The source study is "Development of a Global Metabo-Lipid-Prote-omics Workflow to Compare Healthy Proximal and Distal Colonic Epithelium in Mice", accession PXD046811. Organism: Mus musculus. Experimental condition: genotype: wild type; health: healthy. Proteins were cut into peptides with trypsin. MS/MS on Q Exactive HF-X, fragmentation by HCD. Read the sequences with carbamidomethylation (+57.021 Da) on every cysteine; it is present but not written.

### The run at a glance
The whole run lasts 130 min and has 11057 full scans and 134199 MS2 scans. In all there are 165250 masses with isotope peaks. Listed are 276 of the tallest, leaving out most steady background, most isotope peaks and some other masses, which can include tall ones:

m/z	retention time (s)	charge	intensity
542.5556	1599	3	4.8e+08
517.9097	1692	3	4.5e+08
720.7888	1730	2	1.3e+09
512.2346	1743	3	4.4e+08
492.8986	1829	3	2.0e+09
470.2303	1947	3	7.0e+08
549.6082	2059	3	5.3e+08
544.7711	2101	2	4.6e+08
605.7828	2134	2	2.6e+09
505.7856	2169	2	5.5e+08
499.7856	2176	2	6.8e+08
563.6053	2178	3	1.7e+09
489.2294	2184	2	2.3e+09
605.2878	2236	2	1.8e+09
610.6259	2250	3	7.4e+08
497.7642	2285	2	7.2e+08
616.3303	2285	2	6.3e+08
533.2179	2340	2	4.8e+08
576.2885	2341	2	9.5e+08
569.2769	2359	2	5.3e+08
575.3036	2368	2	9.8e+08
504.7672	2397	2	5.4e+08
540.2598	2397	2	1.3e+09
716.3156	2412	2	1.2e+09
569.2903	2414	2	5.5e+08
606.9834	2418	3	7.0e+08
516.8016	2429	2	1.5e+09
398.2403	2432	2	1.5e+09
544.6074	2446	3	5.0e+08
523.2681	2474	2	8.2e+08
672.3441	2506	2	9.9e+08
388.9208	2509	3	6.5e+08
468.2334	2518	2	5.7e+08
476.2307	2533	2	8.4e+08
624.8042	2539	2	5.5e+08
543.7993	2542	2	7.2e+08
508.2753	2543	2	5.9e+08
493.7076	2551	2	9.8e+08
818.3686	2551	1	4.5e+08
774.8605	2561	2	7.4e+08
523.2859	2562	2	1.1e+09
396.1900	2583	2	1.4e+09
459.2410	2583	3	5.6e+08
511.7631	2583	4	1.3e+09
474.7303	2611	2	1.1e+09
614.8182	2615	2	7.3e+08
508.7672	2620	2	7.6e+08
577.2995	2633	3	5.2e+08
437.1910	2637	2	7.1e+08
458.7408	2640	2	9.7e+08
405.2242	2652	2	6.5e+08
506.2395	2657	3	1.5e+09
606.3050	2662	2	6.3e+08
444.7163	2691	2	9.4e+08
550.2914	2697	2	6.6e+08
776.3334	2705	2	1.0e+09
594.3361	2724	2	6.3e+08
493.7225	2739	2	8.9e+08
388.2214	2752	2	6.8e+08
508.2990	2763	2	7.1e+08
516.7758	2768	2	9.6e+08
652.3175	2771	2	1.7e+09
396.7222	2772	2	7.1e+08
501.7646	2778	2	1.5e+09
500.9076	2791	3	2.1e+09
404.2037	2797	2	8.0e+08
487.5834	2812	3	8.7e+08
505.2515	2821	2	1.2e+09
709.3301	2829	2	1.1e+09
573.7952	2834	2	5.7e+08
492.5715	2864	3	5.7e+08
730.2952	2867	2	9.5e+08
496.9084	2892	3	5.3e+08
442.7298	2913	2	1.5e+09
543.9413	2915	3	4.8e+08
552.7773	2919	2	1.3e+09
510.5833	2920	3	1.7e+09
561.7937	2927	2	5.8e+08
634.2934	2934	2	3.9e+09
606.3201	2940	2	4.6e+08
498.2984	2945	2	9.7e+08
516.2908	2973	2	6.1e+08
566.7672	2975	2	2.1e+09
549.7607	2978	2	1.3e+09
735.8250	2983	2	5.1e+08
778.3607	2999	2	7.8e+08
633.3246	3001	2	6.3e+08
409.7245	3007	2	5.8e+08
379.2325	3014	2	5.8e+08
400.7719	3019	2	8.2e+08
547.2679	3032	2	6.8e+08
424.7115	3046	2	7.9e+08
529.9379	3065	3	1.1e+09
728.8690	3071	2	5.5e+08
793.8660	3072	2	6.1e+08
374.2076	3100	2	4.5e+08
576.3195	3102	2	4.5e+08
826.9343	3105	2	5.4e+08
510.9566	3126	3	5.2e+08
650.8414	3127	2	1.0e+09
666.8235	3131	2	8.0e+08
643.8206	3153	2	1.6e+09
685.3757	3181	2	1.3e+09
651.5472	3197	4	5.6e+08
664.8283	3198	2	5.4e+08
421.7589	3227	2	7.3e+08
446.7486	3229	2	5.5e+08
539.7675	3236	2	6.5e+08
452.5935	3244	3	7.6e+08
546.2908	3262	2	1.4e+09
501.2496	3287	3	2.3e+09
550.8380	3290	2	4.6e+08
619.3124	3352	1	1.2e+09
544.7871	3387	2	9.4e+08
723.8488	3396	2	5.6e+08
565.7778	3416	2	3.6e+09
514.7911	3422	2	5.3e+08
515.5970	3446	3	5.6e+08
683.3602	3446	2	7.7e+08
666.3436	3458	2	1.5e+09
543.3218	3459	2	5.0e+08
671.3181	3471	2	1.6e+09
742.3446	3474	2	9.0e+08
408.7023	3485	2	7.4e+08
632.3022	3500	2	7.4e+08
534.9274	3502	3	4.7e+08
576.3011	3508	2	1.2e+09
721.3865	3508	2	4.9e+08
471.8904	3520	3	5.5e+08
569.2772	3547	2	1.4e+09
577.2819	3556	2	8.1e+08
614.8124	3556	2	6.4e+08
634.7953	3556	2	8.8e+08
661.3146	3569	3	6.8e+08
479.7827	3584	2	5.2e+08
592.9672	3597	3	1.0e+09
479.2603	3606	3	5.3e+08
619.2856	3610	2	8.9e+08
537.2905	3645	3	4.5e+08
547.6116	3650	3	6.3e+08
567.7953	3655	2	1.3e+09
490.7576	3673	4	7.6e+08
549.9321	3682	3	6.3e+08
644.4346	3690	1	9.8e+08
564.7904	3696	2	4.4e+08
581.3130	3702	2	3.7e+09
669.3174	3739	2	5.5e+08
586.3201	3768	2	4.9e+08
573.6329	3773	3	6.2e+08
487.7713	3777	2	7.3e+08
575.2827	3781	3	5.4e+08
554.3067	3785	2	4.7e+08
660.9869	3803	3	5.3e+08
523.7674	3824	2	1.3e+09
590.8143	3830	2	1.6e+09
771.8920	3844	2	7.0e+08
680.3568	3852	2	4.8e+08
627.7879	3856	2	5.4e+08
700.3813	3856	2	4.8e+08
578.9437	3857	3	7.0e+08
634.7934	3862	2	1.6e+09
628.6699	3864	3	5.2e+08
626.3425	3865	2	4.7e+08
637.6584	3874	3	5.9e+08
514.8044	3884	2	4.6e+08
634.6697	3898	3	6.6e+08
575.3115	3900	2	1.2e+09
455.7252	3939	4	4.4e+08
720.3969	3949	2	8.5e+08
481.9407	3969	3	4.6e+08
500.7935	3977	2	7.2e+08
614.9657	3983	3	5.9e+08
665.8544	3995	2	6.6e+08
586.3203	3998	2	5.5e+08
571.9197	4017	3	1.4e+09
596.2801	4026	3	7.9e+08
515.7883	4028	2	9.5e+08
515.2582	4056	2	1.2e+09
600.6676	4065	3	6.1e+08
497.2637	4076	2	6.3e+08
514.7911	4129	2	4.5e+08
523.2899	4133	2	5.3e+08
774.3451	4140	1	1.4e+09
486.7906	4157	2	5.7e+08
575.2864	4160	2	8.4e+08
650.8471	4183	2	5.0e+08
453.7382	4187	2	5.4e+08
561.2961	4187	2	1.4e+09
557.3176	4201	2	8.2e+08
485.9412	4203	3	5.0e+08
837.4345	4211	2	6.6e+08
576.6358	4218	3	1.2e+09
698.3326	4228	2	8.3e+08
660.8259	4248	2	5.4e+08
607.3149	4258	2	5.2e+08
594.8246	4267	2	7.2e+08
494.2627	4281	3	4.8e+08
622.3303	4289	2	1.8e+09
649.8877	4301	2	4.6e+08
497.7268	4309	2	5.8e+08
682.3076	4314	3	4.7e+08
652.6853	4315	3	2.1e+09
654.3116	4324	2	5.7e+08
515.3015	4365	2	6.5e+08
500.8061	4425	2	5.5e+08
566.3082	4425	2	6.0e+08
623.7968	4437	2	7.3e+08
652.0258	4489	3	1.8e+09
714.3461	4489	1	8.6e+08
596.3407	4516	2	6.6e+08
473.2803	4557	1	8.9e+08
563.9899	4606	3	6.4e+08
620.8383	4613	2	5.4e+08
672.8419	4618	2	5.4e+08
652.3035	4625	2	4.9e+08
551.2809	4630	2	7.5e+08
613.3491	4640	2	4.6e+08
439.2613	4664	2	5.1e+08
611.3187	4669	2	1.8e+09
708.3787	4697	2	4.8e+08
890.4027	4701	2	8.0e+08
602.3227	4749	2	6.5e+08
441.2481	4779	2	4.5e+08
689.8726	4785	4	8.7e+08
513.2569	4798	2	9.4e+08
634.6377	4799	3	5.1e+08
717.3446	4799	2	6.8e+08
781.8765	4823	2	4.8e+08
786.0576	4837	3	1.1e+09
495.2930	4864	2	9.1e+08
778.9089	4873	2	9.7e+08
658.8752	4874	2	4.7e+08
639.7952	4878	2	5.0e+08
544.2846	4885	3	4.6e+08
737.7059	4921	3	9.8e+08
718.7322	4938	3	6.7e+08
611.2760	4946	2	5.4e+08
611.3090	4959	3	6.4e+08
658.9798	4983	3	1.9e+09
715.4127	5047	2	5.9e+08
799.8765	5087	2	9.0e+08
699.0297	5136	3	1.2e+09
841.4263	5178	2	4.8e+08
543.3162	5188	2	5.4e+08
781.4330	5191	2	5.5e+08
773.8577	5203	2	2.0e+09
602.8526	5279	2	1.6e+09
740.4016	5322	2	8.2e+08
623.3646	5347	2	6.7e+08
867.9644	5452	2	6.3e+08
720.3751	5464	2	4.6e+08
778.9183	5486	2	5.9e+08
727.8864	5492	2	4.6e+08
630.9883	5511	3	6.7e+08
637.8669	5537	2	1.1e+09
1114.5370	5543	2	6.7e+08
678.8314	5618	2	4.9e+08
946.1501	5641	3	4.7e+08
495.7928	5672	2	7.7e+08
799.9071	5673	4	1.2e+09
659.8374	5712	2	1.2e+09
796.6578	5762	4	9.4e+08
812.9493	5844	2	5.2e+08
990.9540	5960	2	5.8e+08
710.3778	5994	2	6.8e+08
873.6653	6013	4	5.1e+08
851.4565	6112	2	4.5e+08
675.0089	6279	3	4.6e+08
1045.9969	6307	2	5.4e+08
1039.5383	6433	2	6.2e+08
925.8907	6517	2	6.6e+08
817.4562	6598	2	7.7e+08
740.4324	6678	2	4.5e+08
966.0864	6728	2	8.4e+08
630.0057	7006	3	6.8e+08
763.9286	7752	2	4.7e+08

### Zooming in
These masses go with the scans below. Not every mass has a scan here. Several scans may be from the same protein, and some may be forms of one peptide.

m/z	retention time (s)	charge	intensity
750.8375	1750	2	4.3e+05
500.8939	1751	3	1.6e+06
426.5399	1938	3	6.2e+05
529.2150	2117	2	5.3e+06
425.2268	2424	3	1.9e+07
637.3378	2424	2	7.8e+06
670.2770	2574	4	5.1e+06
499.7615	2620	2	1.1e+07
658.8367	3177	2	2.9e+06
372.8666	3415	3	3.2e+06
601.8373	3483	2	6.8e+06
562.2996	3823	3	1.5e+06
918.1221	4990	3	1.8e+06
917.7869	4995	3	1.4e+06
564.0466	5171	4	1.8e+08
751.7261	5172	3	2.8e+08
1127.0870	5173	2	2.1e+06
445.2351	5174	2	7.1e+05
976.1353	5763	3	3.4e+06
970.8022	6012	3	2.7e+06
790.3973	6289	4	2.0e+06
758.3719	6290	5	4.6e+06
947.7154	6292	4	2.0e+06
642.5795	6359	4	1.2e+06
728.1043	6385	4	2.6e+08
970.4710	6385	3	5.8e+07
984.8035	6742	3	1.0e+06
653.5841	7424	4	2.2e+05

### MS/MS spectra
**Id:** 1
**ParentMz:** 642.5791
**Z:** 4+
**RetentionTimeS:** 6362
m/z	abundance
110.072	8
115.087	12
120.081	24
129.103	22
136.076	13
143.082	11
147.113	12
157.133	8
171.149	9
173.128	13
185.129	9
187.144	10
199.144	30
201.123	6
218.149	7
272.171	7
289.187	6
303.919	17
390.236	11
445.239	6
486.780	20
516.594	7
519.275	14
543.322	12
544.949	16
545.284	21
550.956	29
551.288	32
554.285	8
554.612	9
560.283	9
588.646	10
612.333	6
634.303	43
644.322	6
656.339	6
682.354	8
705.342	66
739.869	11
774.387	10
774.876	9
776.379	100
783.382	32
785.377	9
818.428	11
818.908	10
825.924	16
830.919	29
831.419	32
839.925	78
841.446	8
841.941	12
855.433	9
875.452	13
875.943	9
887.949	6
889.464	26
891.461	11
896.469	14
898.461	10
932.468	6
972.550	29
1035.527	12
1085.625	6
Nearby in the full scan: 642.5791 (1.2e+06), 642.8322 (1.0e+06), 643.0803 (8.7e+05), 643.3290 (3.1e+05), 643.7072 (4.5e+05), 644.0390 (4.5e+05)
Annotated peaks:
110.072	imm. H
115.087	internal-AA-CO
129.103	y1-H2O
143.082	internal-AA
147.113	y1
157.133	internal-LA-CO
185.129	internal-LA
201.123	y2-NH3
218.149	y2
289.187	y3
390.236	y4
445.239	y9^2
519.275	y5
545.284	y11^2
560.283	b14^3
634.303	y6
656.339	b5
682.354	b11^2
705.342	y7
739.869	b12^2
774.387	b13-H2O^2
774.876	b13-NH3^2
776.379	y8
783.382	b13^2
785.377	b6
830.919	b14-H2O^2
831.419	b14-NH3^2
839.925	b14^2
887.949	b15-NH3^2
889.464	y9
896.469	b15^2
898.461	b7
1035.527	b8
Call: (+43.01)-DRVLEELHKAEDSLLAADETAAK
Assignment confidence: very low

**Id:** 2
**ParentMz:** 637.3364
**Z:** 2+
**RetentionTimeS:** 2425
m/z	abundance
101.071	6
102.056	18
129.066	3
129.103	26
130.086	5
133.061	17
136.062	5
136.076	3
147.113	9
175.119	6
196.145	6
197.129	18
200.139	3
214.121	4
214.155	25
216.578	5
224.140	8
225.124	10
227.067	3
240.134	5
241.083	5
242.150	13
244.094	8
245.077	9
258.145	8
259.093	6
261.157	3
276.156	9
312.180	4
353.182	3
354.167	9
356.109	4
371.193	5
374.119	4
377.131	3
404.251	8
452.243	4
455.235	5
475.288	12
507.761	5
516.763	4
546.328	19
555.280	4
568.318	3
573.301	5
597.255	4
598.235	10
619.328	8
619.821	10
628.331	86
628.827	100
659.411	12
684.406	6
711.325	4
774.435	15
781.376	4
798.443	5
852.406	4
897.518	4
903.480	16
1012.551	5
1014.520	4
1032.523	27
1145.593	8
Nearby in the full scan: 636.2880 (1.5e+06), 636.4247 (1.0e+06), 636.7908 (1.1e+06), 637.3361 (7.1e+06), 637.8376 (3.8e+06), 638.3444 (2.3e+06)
Annotated peaks:
101.071	a1
102.056	imm. E
129.103	y1-H2O
130.086	y1-NH3
147.113	y1
200.139	internal-AK
214.155	a2
224.140	b2-H2O
225.124	b2-NH3
227.067	internal-ED-H2O
241.083	internal-EE-H2O
242.150	b2
245.077	internal-ED
258.145	y2-H2O
259.093	internal-EE
276.156	y2
353.182	b3-H2O
354.167	b3-NH3
356.109	internal-EED-H2O
371.193	b3
374.119	internal-EED
404.251	y3
452.243	y8^2
475.288	y4
507.761	y9-H2O^2
516.763	y9^2
546.328	y5
555.280	b10-H2O^2
573.301	y10^2
597.255	b5-H2O
598.235	b5-NH3
628.331	p-H2O^2
628.827	p-NH3^2
659.411	y6
711.325	b6-NH3
774.435	y7
781.376	b7-H2O
852.406	b8-H2O
903.480	y8
1014.520	y9-H2O
1032.523	y9
Call: QLEEDIAAKEK
Assignment confidence: high

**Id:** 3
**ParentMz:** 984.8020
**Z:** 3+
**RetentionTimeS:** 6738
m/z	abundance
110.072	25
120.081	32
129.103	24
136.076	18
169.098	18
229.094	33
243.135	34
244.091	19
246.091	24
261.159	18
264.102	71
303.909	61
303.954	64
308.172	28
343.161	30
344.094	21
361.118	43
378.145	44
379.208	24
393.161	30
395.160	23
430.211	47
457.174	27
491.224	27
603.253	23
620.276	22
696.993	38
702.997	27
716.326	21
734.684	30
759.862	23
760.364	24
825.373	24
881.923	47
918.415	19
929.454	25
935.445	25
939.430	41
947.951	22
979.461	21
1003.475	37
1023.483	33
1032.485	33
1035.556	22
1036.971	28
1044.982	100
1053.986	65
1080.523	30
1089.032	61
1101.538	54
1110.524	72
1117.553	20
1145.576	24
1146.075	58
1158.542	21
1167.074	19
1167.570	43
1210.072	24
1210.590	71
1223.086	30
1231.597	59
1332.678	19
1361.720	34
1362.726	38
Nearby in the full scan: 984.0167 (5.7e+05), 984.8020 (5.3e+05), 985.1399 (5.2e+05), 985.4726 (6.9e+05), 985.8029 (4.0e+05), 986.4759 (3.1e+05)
Annotated peaks:
110.072	imm. H
229.094	internal-NN
243.135	internal-LE
244.091	internal-EN
246.091	y2-H2O
264.102	y2
308.172	b3
361.118	y3-NH3
378.145	y3
379.208	b4
491.224	y4
603.253	y5-NH3
620.276	y5
716.326	y6-NH3
759.862	b13^2
760.364	b13^2 13C
825.373	b14^2
881.923	b15^2
939.430	b16^2
1003.475	b17^2
1044.982	b18-H2O^2
1053.986	b18^2
1101.538	b19-H2O^2
1110.524	b19^2
1158.542	b20-NH3^2
1167.074	b20^2
1167.570	b20^2 13C
1223.086	b21-NH3^2
1231.597	b21^2
Call: VAHAK(+43.01)EENLSMHQMLDQTLLELNNM
Assignment confidence: medium

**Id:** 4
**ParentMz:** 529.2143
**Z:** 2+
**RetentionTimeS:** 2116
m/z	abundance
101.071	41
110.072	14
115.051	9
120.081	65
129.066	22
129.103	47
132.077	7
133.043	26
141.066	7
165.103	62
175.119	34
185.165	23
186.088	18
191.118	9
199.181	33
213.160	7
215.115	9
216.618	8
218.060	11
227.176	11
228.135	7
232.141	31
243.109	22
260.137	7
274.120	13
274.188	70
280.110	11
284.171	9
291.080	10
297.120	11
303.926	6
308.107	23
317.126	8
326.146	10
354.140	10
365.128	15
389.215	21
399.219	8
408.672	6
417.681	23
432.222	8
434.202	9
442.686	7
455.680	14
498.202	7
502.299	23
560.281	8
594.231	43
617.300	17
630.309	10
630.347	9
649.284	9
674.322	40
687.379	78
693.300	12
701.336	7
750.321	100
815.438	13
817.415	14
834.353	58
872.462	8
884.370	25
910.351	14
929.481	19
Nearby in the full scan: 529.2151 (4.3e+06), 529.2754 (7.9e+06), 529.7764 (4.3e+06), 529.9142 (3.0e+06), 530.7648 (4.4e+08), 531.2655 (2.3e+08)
Annotated peaks:
120.081	imm. F
133.043	imm. C(cam)
175.119	y1
215.115	y2-NH3
232.141	y2
280.110	a2
308.107	b2
317.126	internal-CGV
365.128	b3
434.202	y4
455.680	y8^2
594.231	y5
693.300	y6
750.321	y7
910.351	y8
Call: FCGVCSDGR
Assignment confidence: high
Probably mixed in: GAGGQGQLDVR/2 at m/z 529.27, with b2 129.066, b3 186.088, b4 243.109, y2 274.188, y3 389.215, y4 502.299, y6 687.379, y7 815.438, y8 872.462, y9 929.481

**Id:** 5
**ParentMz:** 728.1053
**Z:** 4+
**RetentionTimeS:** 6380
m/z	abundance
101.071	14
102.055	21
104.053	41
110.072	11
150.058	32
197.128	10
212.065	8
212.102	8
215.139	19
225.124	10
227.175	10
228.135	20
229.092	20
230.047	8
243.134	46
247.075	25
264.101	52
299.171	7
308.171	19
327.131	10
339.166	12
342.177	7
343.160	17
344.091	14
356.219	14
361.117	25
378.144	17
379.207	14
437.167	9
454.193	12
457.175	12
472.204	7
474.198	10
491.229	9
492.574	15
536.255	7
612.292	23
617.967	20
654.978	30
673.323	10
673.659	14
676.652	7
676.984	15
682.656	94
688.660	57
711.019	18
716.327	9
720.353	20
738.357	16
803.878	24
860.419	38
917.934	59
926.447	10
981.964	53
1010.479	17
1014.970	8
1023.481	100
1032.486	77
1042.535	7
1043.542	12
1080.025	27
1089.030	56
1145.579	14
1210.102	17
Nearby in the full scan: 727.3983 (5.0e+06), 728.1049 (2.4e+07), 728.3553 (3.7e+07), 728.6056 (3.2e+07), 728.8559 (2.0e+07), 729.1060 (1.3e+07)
Annotated peaks:
101.071	imm. Q
102.055	imm. E
104.053	imm. M
110.072	imm. H
150.058	y1
197.128	internal-TL-H2O
215.139	internal-TL
225.124	internal-LE-H2O
227.175	internal-LL
228.135	internal-NL
229.092	internal-NN
243.134	internal-LE
247.075	y2-NH3
264.101	y2
308.171	b3
342.177	internal-LNN
356.219	internal-LLE
361.117	y3-NH3
378.144	y3
379.207	b4
474.198	y4-NH3
491.229	y4
492.574	b13^3
536.255	b14^3
612.292	b16^3
654.978	b17^3
688.660	b18^3
716.327	y6-NH3
738.357	b13^2
803.878	b14^2
860.419	b15^2
917.934	b16^2
981.964	b17^2
1023.481	b18-H2O^2
1032.486	b18^2
1080.025	b19-H2O^2
1089.030	b19^2
1145.579	b20^2
1210.102	b21^2
Call: VAHAKEENLSMHQMLDQTLLELNNM
Assignment confidence: high

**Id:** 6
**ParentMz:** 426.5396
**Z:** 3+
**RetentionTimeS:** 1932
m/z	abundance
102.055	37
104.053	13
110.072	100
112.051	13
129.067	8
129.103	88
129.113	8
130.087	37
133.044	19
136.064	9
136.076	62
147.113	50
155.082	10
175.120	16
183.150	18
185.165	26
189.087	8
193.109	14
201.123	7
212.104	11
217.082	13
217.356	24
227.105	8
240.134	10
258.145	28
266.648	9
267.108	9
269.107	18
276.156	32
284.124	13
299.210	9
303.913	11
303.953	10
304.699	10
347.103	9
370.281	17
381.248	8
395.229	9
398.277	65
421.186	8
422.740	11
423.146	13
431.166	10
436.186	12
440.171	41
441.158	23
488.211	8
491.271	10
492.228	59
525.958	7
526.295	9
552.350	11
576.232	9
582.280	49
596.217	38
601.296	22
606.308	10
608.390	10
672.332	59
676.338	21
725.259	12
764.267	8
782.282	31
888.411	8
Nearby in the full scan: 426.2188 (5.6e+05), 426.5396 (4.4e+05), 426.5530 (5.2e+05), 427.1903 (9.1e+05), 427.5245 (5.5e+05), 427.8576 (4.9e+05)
Annotated peaks:
102.055	imm. E
129.103	y1-H2O
130.087	y1-NH3
133.044	imm. C(cam)
147.113	y1
258.145	y2-H2O
276.156	y2
284.124	internal-PGE
299.210	b3
347.103	internal-GEC
370.281	a4
381.248	b4-NH3
398.277	b4
431.166	y7-H2O^2
436.186	y3
440.171	y7^2
492.228	b9-H2O^2
552.350	b6
596.217	y4
725.259	y5
764.267	y6-H2O
782.282	y6
Call: KVAVPGECCEK picked at isotope +1
Assignment confidence: high

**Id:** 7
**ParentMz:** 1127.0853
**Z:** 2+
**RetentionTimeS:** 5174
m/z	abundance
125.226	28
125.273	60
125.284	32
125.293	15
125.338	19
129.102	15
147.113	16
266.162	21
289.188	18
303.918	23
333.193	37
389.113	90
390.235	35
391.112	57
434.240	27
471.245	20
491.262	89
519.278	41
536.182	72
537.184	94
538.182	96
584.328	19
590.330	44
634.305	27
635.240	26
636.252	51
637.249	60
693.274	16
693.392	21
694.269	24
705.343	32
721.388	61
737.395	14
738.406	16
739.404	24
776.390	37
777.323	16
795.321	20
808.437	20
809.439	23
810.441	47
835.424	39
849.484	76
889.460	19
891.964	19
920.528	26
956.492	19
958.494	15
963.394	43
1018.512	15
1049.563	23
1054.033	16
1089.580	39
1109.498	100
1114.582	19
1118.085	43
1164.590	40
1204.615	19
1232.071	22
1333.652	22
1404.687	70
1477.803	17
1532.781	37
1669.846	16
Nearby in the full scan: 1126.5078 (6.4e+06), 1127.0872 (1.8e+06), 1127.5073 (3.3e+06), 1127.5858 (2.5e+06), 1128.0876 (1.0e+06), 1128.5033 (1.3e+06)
Annotated peaks:
129.102	y1-H2O
147.113	y1
266.162	internal-HK
289.188	y3
390.235	y4
471.245	b4
519.278	y5
584.328	b5
634.305	y6
693.392	a6
705.343	y7
721.388	b6
739.404	b13^2
810.441	b15^2
835.424	y16^2
849.484	b7
889.460	y9
891.964	y17^2
920.528	b8
956.492	y18^2
1018.512	b19^2
1049.563	b9
1054.033	b20^2
1089.580	y11
1118.085	p-H2O^2
1164.590	b10
1204.615	y12
1333.652	y13
1404.687	y14
1477.803	b13
1532.781	y15
1669.846	y16
Call: VLEELHKAEDSLLAADETAAK
Assignment confidence: high

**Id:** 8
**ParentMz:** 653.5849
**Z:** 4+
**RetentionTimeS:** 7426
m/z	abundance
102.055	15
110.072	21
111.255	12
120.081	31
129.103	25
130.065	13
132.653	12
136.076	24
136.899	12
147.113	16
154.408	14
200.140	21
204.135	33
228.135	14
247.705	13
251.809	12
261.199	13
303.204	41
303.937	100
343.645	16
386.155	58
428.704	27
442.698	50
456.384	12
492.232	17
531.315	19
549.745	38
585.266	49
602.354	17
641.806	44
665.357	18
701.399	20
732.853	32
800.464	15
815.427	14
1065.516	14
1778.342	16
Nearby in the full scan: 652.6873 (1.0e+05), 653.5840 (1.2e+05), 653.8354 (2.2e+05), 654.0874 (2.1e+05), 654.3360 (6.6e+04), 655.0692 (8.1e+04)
Annotated peaks:
102.055	imm. E
110.072	imm. H
129.103	y1-H2O
136.076	imm. Y
147.113	y1
200.140	internal-IN-CO
204.135	y2
228.135	internal-IN
303.204	y3
386.155	b6^2
442.698	b7^2
492.232	b8^2
531.315	y5
549.745	b9^2
585.266	b10^2
602.354	y6
641.806	b11^2
665.357	y12^2
732.853	b13-H2O^2
Call: MRECHGLVDALVTYINHALDVGK
Assignment confidence: high

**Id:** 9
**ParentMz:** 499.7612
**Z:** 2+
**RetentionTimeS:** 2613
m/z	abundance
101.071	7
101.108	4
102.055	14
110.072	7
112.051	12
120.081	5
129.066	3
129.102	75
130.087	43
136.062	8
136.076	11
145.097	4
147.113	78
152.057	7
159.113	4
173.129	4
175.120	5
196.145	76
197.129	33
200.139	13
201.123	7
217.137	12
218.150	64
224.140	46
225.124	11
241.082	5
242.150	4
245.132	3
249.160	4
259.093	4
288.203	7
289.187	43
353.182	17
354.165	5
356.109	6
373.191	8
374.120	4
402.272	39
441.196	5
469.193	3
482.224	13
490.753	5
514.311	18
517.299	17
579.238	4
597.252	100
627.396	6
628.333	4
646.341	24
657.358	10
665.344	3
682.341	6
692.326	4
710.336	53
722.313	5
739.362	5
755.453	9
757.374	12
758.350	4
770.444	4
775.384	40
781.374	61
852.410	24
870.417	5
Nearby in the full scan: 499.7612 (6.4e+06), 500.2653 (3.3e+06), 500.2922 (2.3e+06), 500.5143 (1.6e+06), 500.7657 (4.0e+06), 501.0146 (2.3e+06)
Relative to scan 2, the neutral mass is about 275.15 Da lighter. Shared peaks include that scan's b2 and y1. Moved by the same mass: that scan's y9 to 757.374 (y7 here).
Annotated peaks:
101.071	a1
101.108	imm. K
102.055	imm. E
129.102	y1-H2O
130.087	y1-NH3
147.113	y1
200.139	y2-H2O
201.123	y2-NH3
218.150	y2
224.140	b2-H2O
225.124	b2-NH3
241.082	internal-E(-18.01)E
242.150	b2
289.187	y3
353.182	b3
354.165	internal-LE(-18.01)E
356.109	internal-E(-18.01)ED
402.272	y4
469.193	internal-LE(-18.01)ED
482.224	b4
490.753	p-H2O^2
517.299	y5
579.238	b5-H2O
597.252	b5
628.333	y6-H2O
646.341	y6
682.341	a6
692.326	b6-H2O
710.336	b6
739.362	y7-H2O
757.374	y7
781.374	b7
852.410	b8
Call: QLE(-18.01)EDIAAK
Assignment confidence: fairly high
Runners-up: QLEE(-18.01)DIAAK - very low

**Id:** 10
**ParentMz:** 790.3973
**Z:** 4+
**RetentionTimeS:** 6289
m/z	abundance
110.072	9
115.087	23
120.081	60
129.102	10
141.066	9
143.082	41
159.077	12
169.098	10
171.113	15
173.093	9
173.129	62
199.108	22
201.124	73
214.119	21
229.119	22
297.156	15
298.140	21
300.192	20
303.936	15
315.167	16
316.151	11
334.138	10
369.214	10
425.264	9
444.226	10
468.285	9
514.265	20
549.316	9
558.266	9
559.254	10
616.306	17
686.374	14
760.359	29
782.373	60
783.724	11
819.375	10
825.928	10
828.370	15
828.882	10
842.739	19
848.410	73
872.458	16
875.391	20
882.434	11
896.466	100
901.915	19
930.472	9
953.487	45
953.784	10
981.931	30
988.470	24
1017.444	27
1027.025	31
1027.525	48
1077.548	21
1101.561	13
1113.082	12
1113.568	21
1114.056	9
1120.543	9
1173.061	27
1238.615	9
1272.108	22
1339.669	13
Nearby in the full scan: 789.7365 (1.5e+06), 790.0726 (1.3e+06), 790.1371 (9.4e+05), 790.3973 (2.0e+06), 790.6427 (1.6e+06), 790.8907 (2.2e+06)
Annotated peaks:
110.072	imm. H
120.081	imm. F
173.129	a2
201.124	b2
298.140	internal-VES-H2O
300.192	b3
316.151	internal-VES
549.316	y4
686.374	y5
782.373	y19^3
848.410	y21^3
872.458	y6
1173.061	y19^2
1272.108	y21^2
Call: SLVESVPTPSMNKESNVEEEVWHFLRN picked at isotope +1
Assignment confidence: fairly high

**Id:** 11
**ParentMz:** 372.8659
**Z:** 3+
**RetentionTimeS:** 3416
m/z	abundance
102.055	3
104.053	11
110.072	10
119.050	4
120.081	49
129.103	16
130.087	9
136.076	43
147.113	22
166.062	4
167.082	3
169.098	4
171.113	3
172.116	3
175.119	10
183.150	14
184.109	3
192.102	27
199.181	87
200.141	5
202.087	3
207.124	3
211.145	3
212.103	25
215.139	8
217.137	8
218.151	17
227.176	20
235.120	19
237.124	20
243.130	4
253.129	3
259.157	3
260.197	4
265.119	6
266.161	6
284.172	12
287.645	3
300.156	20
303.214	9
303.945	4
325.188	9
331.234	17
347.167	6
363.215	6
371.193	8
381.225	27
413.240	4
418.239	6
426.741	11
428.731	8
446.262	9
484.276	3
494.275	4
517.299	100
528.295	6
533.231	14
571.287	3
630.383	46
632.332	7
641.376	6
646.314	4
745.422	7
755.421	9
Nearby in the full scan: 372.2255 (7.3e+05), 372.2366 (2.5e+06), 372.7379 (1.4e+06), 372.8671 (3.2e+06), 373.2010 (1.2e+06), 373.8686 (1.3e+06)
Annotated peaks:
110.072	imm. H
120.081	imm. F
129.103	y1-H2O
130.087	y1-NH3
136.076	imm. Y
147.113	y1
237.124	a2
265.119	b2
266.161	y2-H2O
284.172	y2
325.188	internal-PNI
363.215	y3-H2O
381.225	y3
426.741	y7^2
528.295	y4
571.287	b5-H2O
641.376	y5
755.421	y6
Call: YTPNIFPHK
Assignment confidence: high

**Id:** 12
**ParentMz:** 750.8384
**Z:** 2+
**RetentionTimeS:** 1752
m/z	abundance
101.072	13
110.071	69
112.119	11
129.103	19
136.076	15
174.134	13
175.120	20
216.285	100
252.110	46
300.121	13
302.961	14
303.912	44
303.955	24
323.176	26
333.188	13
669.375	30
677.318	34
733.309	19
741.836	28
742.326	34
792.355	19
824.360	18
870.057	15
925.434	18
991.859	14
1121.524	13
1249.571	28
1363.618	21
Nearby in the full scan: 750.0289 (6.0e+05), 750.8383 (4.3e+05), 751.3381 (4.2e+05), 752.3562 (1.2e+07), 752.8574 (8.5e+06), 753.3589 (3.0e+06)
Annotated peaks:
110.071	imm. H
175.120	y1
252.110	b2
333.188	y3
677.318	y7
741.836	p-H2O^2
742.326	p-NH3^2
792.355	y8
824.360	b8
1249.571	y13
1363.618	y14
Call: HNGSAELDGSAESAR
Assignment confidence: fairly high

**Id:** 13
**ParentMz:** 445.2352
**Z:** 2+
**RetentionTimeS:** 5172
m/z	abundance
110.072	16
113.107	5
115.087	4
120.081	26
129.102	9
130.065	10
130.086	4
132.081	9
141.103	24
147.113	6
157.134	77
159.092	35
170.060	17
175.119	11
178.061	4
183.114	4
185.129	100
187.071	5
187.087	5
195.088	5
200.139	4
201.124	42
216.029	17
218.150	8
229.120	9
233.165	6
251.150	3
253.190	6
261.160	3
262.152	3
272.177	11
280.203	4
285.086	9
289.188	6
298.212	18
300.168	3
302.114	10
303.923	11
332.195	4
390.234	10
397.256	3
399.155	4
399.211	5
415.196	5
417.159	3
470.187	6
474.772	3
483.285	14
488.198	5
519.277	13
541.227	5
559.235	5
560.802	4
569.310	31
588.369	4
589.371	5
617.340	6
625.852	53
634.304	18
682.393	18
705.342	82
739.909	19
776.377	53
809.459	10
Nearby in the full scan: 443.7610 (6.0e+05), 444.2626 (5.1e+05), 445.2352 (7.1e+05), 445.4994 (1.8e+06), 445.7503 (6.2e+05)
Relative to scan 7, the neutral mass is about 1363.70 Da lighter. The two peak together, so the shorter may have broken off the longer in the ion source. The peaks in common include that scan's y1, y3, y4, y5, y6 and y7.
Annotated peaks:
129.102	y1-H2O
130.086	y1-NH3
147.113	y1
157.134	a2
185.129	b2
187.071	internal-AD
200.139	y2-H2O
201.124	y2-NH3
218.150	y2
289.188	y3
390.234	y4
417.159	internal-ADET
519.277	y5
634.304	y6
705.342	y7
776.377	y8
Call: LAADETAAK
Assignment confidence: high

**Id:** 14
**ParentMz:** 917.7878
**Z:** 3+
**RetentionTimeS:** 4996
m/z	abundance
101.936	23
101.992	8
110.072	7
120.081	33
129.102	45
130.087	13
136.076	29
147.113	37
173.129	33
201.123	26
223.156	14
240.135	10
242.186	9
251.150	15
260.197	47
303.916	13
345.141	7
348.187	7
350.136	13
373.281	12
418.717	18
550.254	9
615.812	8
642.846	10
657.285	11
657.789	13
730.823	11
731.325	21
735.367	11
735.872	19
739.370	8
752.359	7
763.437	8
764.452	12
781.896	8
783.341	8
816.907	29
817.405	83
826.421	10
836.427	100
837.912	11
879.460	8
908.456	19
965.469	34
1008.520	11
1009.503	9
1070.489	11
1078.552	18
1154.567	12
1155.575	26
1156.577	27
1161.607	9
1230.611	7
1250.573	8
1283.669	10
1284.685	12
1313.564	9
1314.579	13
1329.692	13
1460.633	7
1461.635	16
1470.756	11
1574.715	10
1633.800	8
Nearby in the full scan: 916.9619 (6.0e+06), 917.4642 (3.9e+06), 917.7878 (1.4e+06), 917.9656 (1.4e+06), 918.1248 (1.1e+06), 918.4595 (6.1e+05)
Annotated peaks:
136.076	imm. Y
240.135	internal-PAA
345.141	internal-SEQ
418.717	y8^2
615.812	b12^2
739.370	y7
836.427	y8
965.469	y9
1078.552	y10
1230.611	b12
1329.692	b13
Call: LGPGGLDDRYSVVSEQLEPAAASTYR
Assignment confidence: low
Probably mixed in: SIYGEKFEDENFILK/2 at m/z 916.46, with y1 147.113, b2 201.123, y2 260.197, y3 373.281, b5 550.254, y6 763.437, y9 1154.567

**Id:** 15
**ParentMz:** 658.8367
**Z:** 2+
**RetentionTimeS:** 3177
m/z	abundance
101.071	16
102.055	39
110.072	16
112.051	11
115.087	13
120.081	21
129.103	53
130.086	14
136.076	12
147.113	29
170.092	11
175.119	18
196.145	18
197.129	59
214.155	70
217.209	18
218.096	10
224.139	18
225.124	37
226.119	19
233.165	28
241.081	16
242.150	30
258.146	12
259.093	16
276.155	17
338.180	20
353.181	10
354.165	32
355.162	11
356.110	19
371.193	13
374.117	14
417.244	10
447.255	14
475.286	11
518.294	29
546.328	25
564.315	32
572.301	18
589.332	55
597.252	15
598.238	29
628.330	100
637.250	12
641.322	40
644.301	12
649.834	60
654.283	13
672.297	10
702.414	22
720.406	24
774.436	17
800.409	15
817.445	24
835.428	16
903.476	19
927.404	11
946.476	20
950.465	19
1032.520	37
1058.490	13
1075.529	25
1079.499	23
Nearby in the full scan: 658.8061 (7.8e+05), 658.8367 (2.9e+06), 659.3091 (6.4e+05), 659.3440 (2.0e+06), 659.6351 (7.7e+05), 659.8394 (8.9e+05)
Compared with scan 2, the neutral mass is about 43.00 Da heavier. Shared peaks include scan 2's b2, b3, y1 and y2. Moved by the same mass: that scan's y3 to 447.255, y4 to 518.294, y5 to 589.332, y6 to 702.414, y7 to 817.445.
Annotated peaks:
101.071	a1
102.055	imm. E
129.103	y1-H2O
130.086	y1-NH3
147.113	y1
214.155	a2
224.139	b2-H2O
225.124	b2-NH3
241.081	internal-EE-H2O
242.150	b2
258.146	y2-H2O
259.093	internal-EE
276.155	y2
353.181	b3-H2O
354.165	b3-NH3
356.110	internal-EED-H2O
371.193	b3
374.117	internal-EED
447.255	y3
518.294	y4
572.301	y5-NH3
589.332	y5
597.252	b5-H2O
598.238	b5-NH3
649.834	p-H2O^2
702.414	y6
800.409	y7-NH3
817.445	y7
946.476	y8
1058.490	y9-NH3
1075.529	y9
Call: QLEEDIAAK(+43.01)EK
Assignment confidence: fairly high

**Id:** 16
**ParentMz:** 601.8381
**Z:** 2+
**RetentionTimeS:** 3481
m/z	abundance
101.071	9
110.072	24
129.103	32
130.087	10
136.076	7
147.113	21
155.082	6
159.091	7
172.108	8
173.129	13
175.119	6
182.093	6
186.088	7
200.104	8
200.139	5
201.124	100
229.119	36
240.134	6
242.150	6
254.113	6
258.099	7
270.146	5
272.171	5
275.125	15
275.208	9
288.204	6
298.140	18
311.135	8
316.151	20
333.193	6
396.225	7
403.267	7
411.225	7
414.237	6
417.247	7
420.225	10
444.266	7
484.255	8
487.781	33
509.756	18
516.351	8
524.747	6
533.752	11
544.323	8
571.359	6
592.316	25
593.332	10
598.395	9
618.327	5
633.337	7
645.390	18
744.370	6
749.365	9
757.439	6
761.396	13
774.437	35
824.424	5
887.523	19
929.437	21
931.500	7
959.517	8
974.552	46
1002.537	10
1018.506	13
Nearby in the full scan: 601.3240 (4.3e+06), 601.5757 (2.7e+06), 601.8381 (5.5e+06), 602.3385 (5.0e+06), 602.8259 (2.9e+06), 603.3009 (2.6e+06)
Annotated peaks:
101.071	imm. Q
129.103	y1-H2O
130.087	y1-NH3
147.113	y1
201.124	a2
229.119	b2
242.150	internal-IQ
275.208	y2
298.140	b3-H2O
316.151	b3
403.267	y3
411.225	b4-H2O
444.266	y7^2
487.781	y8^2
516.351	y4
544.323	y9^2
645.390	y5
774.437	y6
887.523	y7
974.552	y8
Call: DLSLEEIQKK
Assignment confidence: high
Probably mixed in: QAAGIQNVSWK/2 at m/z 601.32, with b2 200.104, y2 333.193, y3 420.225, y5 633.337, y6 761.396, y8 931.500, y9 1002.537

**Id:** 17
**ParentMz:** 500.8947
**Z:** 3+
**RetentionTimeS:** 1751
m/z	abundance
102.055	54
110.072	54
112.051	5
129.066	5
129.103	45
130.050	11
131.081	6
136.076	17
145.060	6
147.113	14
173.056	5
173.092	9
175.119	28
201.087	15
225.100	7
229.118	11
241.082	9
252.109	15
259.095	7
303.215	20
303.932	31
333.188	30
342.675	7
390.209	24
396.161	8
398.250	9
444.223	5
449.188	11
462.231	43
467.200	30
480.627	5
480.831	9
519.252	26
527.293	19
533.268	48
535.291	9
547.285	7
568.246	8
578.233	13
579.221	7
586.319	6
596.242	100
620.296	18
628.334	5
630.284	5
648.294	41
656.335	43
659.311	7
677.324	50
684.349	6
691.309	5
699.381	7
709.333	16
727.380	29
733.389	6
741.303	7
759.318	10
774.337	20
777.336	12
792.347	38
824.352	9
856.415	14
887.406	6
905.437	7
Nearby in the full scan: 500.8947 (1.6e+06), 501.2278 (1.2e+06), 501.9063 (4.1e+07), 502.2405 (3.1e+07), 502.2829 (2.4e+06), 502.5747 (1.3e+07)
Same neutral mass as scan 12, at another charge and at about the same time. Recurring here: that scan's b2, b8, y1, y3, y7 and y8.
Annotated peaks:
102.055	imm. E
110.072	imm. H
145.060	internal-GS
173.056	internal-DG
173.092	internal-AE-CO
175.119	y1
201.087	internal-AE
225.100	b5-H2O^2
229.118	internal-LD
252.109	b2
333.188	y3
396.161	b4
444.223	y4-H2O
449.188	b5-H2O
462.231	y4
467.200	b5
533.268	y5
568.246	a6
578.233	b6-H2O
579.221	b6-NH3
596.242	b6
620.296	y6
659.311	y7-H2O
677.324	y7
709.333	b7
774.337	y8-H2O
792.347	y8
824.352	b8
905.437	y9
Call: HNGSAELDGSAESAR
Assignment confidence: high

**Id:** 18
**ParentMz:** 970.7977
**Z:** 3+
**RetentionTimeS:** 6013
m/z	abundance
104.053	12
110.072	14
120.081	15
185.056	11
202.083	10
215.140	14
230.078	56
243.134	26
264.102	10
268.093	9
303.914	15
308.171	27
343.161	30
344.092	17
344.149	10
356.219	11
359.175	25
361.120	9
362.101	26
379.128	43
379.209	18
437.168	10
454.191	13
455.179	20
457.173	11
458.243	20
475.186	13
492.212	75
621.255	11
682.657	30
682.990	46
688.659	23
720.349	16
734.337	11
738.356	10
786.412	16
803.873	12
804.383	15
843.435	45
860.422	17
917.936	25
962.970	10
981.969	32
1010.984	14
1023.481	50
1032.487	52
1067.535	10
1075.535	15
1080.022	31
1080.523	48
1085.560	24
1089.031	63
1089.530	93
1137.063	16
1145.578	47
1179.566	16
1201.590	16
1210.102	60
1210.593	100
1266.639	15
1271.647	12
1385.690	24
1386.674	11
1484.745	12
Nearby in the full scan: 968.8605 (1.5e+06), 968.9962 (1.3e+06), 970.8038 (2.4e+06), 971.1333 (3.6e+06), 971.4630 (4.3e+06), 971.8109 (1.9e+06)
Annotated peaks:
104.053	imm. M
110.072	imm. H
202.083	internal-NN(+0.98)-CO
215.140	internal-TL
230.078	internal-NN(+0.98)
243.134	internal-LE
308.171	b3
343.161	internal-LNN(+0.98)
356.219	internal-LLE
361.120	y3-H2O
362.101	y3-NH3
379.128	y3
379.209	b4
475.186	y4-NH3
492.212	y4
621.255	y5
734.337	y6
738.356	b13^2
803.873	b14^2
860.422	b15^2
917.936	b16^2
981.969	b17^2
1023.481	b18-H2O^2
1032.487	b18^2
1080.022	b19-H2O^2
1080.523	b19-NH3^2
1089.031	b19^2
1089.530	b19^2 13C
1137.063	b20-NH3^2
1145.578	b20^2
1201.590	b21-NH3^2
1210.102	b21^2
1210.593	b11
1266.639	b22^2
Call: VAHAKEENLSMHQMLDQTLLELNN(+0.98)M
Assignment confidence: low
Runners-up: VAHAKEENLSMHQMLDQTLLELN(+0.98)NM - very low

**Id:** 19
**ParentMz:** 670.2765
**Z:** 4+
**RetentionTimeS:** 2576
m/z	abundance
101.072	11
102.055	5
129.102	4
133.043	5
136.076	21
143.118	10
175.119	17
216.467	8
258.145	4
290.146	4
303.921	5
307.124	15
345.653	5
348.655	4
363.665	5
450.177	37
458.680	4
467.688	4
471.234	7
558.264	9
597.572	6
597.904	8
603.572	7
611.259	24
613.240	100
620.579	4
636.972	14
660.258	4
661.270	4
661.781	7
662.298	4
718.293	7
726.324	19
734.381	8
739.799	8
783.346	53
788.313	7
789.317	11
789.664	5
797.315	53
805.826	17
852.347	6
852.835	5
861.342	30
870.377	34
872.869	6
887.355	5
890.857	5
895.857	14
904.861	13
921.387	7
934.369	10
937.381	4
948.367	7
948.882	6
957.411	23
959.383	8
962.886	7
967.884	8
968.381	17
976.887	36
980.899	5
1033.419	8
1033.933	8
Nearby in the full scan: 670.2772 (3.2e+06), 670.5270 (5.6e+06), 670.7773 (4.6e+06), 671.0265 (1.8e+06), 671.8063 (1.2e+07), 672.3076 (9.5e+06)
Annotated peaks:
101.072	a1
102.055	imm. E
133.043	imm. C(cam)
136.076	imm. Y
175.119	y1
258.145	internal-SGL
290.146	y2
307.124	y4^2
363.665	y5^2
450.177	y3
458.680	b8-H2O^2
467.688	b8^2
471.234	b4
558.264	b5
603.572	b15^3
611.259	b10^2
613.240	y4
718.293	b6
726.324	y5
739.799	b12^2
783.346	y6
797.315	b13^2
852.835	b14-NH3^2
861.342	b14^2
870.377	y7
872.869	y14^2
895.857	b15-H2O^2
904.861	b15^2
934.369	b8
937.381	y15^2
948.367	b16^2
957.411	y8
967.884	b17-H2O^2
968.381	b17-NH3^2
976.887	b17^2
980.899	y16^2
1033.419	b18^2
Call: QRGESCSEMRPCDQSSGLYCDR
Assignment confidence: high

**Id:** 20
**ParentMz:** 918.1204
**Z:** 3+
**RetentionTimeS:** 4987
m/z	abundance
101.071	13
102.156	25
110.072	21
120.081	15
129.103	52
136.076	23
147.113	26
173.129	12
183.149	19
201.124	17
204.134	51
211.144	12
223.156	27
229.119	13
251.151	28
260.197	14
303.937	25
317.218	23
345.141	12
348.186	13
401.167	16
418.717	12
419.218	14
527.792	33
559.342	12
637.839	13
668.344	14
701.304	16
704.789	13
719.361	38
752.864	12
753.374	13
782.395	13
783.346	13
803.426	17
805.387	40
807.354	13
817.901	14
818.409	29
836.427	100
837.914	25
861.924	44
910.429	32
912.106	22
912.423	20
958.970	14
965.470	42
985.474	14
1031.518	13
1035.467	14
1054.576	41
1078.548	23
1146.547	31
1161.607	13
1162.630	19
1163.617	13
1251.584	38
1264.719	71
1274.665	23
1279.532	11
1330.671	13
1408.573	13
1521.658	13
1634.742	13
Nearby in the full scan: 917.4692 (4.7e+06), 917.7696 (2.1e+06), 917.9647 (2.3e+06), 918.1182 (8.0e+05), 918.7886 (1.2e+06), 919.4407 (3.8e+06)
Annotated peaks:
101.071	imm. Q
136.076	imm. Y
345.141	internal-SEQ
401.167	internal-GLDD
418.717	y8^2
668.344	y6
752.864	y14-NH3^2
818.409	y8-H2O
836.427	y8
837.914	b16^2
912.106	p-H2O^3
958.970	b18^2
965.470	y9
1078.548	y10
1330.671	b13
Call: LGPGGLDDR(+0.98)YSVVSEQLEPAAASTYR
Assignment confidence: very low
Runners-up: LGPGGLDDRYSVVSEQ(+0.98)LEPAAASTYR - very low

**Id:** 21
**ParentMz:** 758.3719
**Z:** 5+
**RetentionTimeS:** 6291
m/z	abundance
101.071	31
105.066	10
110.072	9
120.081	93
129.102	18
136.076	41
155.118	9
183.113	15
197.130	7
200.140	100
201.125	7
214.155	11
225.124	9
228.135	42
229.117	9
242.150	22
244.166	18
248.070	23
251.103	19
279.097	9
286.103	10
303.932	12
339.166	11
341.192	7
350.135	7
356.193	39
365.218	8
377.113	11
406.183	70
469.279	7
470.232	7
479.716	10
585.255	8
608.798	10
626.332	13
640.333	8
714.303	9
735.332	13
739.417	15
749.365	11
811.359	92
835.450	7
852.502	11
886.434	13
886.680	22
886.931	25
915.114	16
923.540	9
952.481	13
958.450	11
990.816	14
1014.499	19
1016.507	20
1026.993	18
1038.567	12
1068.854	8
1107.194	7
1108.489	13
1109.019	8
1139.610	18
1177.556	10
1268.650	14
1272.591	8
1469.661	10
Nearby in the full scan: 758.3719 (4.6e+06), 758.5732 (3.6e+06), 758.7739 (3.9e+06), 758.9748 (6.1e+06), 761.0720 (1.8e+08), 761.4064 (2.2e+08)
Annotated peaks:
101.071	imm. Q
110.072	imm. H
120.081	imm. F
129.102	y1-H2O
136.076	imm. Y
197.130	internal-PV
200.140	a2
201.125	internal-LD-CO
214.155	internal-LQ-CO
228.135	b2
229.117	internal-LD
242.150	internal-LQ
251.103	internal-DY-CO
279.097	internal-DY
339.166	b3-NH3
341.192	y3
350.135	internal-DYA
356.193	b3
406.183	y7^2
469.279	b4
470.232	y4
479.716	y8^2
585.255	y5
714.303	y6
735.332	y13^2
811.359	y7
952.481	y24^3
990.816	y25^3
1014.499	y26^3
1026.993	y18^2
1068.854	y27^3
1107.194	y28^3
1469.661	y13
Call: NLQLDYADLYLIHYPVQMKPGEDLFPEDEHGK
Assignment confidence: fairly high
Probably mixed in: SCETDALINFFAK/2 at m/z 758.36, with b2 248.070, y3 365.218, b3 377.113, y5 626.332, y6 739.417, y7 852.502, y8 923.540, y9 1038.567, y10 1139.610, y11 1268.650

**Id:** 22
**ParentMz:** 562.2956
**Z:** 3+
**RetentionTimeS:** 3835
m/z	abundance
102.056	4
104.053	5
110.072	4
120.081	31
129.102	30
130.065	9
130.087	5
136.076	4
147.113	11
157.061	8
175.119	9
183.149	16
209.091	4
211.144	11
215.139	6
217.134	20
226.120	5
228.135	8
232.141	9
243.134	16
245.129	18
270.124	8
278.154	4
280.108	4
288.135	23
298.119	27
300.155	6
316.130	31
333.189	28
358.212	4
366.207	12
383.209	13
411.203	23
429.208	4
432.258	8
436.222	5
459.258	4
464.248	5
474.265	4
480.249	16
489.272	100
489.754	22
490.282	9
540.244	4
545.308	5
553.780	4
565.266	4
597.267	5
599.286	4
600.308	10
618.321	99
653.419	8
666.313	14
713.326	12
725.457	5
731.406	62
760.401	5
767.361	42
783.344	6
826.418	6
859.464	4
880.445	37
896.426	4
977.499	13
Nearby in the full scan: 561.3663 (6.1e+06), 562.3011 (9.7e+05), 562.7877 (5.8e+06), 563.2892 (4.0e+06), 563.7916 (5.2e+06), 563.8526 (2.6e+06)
Annotated peaks:
102.056	imm. E
110.072	imm. H
120.081	imm. F
175.119	y1
226.120	b2-NH3
599.286	y5
713.326	y6
760.401	b7
826.418	y7
859.464	b8
Call: NKAFALDVINSAHER
Assignment confidence: fairly high

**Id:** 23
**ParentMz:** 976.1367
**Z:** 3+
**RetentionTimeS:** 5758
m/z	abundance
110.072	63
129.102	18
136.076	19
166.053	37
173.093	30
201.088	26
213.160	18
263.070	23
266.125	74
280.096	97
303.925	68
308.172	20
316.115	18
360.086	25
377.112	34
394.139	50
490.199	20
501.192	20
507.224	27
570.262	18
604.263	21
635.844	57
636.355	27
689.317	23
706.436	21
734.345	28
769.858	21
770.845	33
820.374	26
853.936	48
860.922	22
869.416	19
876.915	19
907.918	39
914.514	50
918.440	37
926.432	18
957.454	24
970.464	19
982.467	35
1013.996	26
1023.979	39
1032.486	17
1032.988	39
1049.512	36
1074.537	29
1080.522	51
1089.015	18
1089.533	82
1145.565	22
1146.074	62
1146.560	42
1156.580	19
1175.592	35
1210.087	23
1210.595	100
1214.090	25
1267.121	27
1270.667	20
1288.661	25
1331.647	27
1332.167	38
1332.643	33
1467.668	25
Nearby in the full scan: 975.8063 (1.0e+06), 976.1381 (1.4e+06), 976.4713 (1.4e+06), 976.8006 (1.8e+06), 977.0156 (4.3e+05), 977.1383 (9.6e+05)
Annotated peaks:
110.072	imm. H
166.053	y1
263.070	y2-NH3
266.125	internal-HQ
280.096	y2
308.172	b3
377.112	y3-NH3
394.139	y3
490.199	y4-NH3
507.224	y4
636.355	b6
860.922	b15^2
918.440	b16^2
970.464	p-NH3^3
982.467	b17^2
1023.979	y17^2
1032.988	b18^2
1074.537	y9-NH3
1080.522	b10
1089.533	b19^2
1146.074	b20^2
1210.595	b21^2
1267.121	b22^2
Call: VAHAKEEN(+0.98)LSMHQMLDQTLLELNNM(+15.99)
Assignment confidence: medium
Runners-up: VAHAKEENLSMHQ(+0.98)MLDQTLLELNNM(+15.99) - very low

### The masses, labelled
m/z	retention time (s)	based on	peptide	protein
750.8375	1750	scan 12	HNGSAELDGSAESAR	Pkp3
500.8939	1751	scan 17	HNGSAELDGSAESAR	Pkp3
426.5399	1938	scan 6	KVAVPGECCEK picked at isotope +1	Ccn3
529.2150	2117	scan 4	FCGVCSDGR	Ccn3
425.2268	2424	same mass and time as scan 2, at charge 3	QLEEDIAAKEK	Tpm1
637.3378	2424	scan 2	QLEEDIAAKEK	Tpm1
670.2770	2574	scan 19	QRGESCSEMRPCDQSSGLYCDR	Ccn3
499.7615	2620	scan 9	QLE(-18.01)EDIAAK (site uncertain)	Tpm1
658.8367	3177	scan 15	QLEEDIAAK(+43.01)EK	Tpm1
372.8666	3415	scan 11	YTPNIFPHK	Ppa2
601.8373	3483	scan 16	DLSLEEIQKK	Stmn1 (or a close relative)
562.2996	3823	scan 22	NKAFALDVINSAHER	Ppa2
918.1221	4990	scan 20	LGPGGLDDR(+0.98)YSVVSEQLEPAAASTYR (only a guess)	Pkp3, if the peptide is right
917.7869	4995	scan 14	LGPGGLDDRYSVVSEQLEPAAASTYR (uncertain)	Pkp3, if the peptide is right
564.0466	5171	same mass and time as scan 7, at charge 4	VLEELHKAEDSLLAADETAAK	Tpm1
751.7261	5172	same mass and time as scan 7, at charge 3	VLEELHKAEDSLLAADETAAK	Tpm1
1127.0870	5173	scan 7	VLEELHKAEDSLLAADETAAK	Tpm1
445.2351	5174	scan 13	LAADETAAK	Tpm1
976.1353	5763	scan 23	VAHAKEEN(+0.98)LSMHQMLDQTLLELNNM(+15.99) (site uncertain)	Tpm1
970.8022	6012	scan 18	VAHAKEENLSMHQMLDQTLLELNN(+0.98)M (site uncertain)	Tpm1
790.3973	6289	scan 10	SLVESVPTPSMNKESNVEEEVWHFLRN picked at isotope +1	Ppa2
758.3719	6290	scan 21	NLQLDYADLYLIHYPVQMKPGEDLFPEDEHGK	Akr1c19
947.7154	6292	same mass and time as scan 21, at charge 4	NLQLDYADLYLIHYPVQMKPGEDLFPEDEHGK	Akr1c19
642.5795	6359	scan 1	(+43.01)-DRVLEELHKAEDSLLAADETAAK (only a guess)	Tpm1, if the peptide is right
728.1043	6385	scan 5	VAHAKEENLSMHQMLDQTLLELNNM	Tpm1
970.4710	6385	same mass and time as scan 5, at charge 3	VAHAKEENLSMHQMLDQTLLELNNM	Tpm1
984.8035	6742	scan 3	VAHAK(+43.01)EENLSMHQMLDQTLLELNNM (uncertain)	Tpm1, if the peptide is right
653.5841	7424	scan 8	MRECHGLVDALVTYINHALDVGK	Pkp3

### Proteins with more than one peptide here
- Scans 2, 5, 7, 9, 13, 15, 18 and 23: 5 peptides of Tropomyosin 1, alpha (Tpm1, F8WID5). These scans cover residues 38-48, 60-80 and 302-326 of its 326 residues. Scans 1 and 3 may belong here too.
- Scans 4, 6 and 19: 3 peptides of CCN family member 3 (Ccn3, Q64299). These scans cover residues 64-85, 154-164 and 288-296 of its 354 residues.
- Scans 8, 12 and 17: 2 peptides of Plakophilin-3 (Pkp3, Q9QY23). These scans cover residues 63-77 and 496-518 of its 797 residues. Scans 14 and 20 may belong here too.
- Scans 10, 11 and 22: 3 peptides of Inorganic pyrophosphatase 2, mitochondrial (Ppa2, Q91VM9). These scans cover residues 123-131, 255-269 and 304-330 of its 330 residues.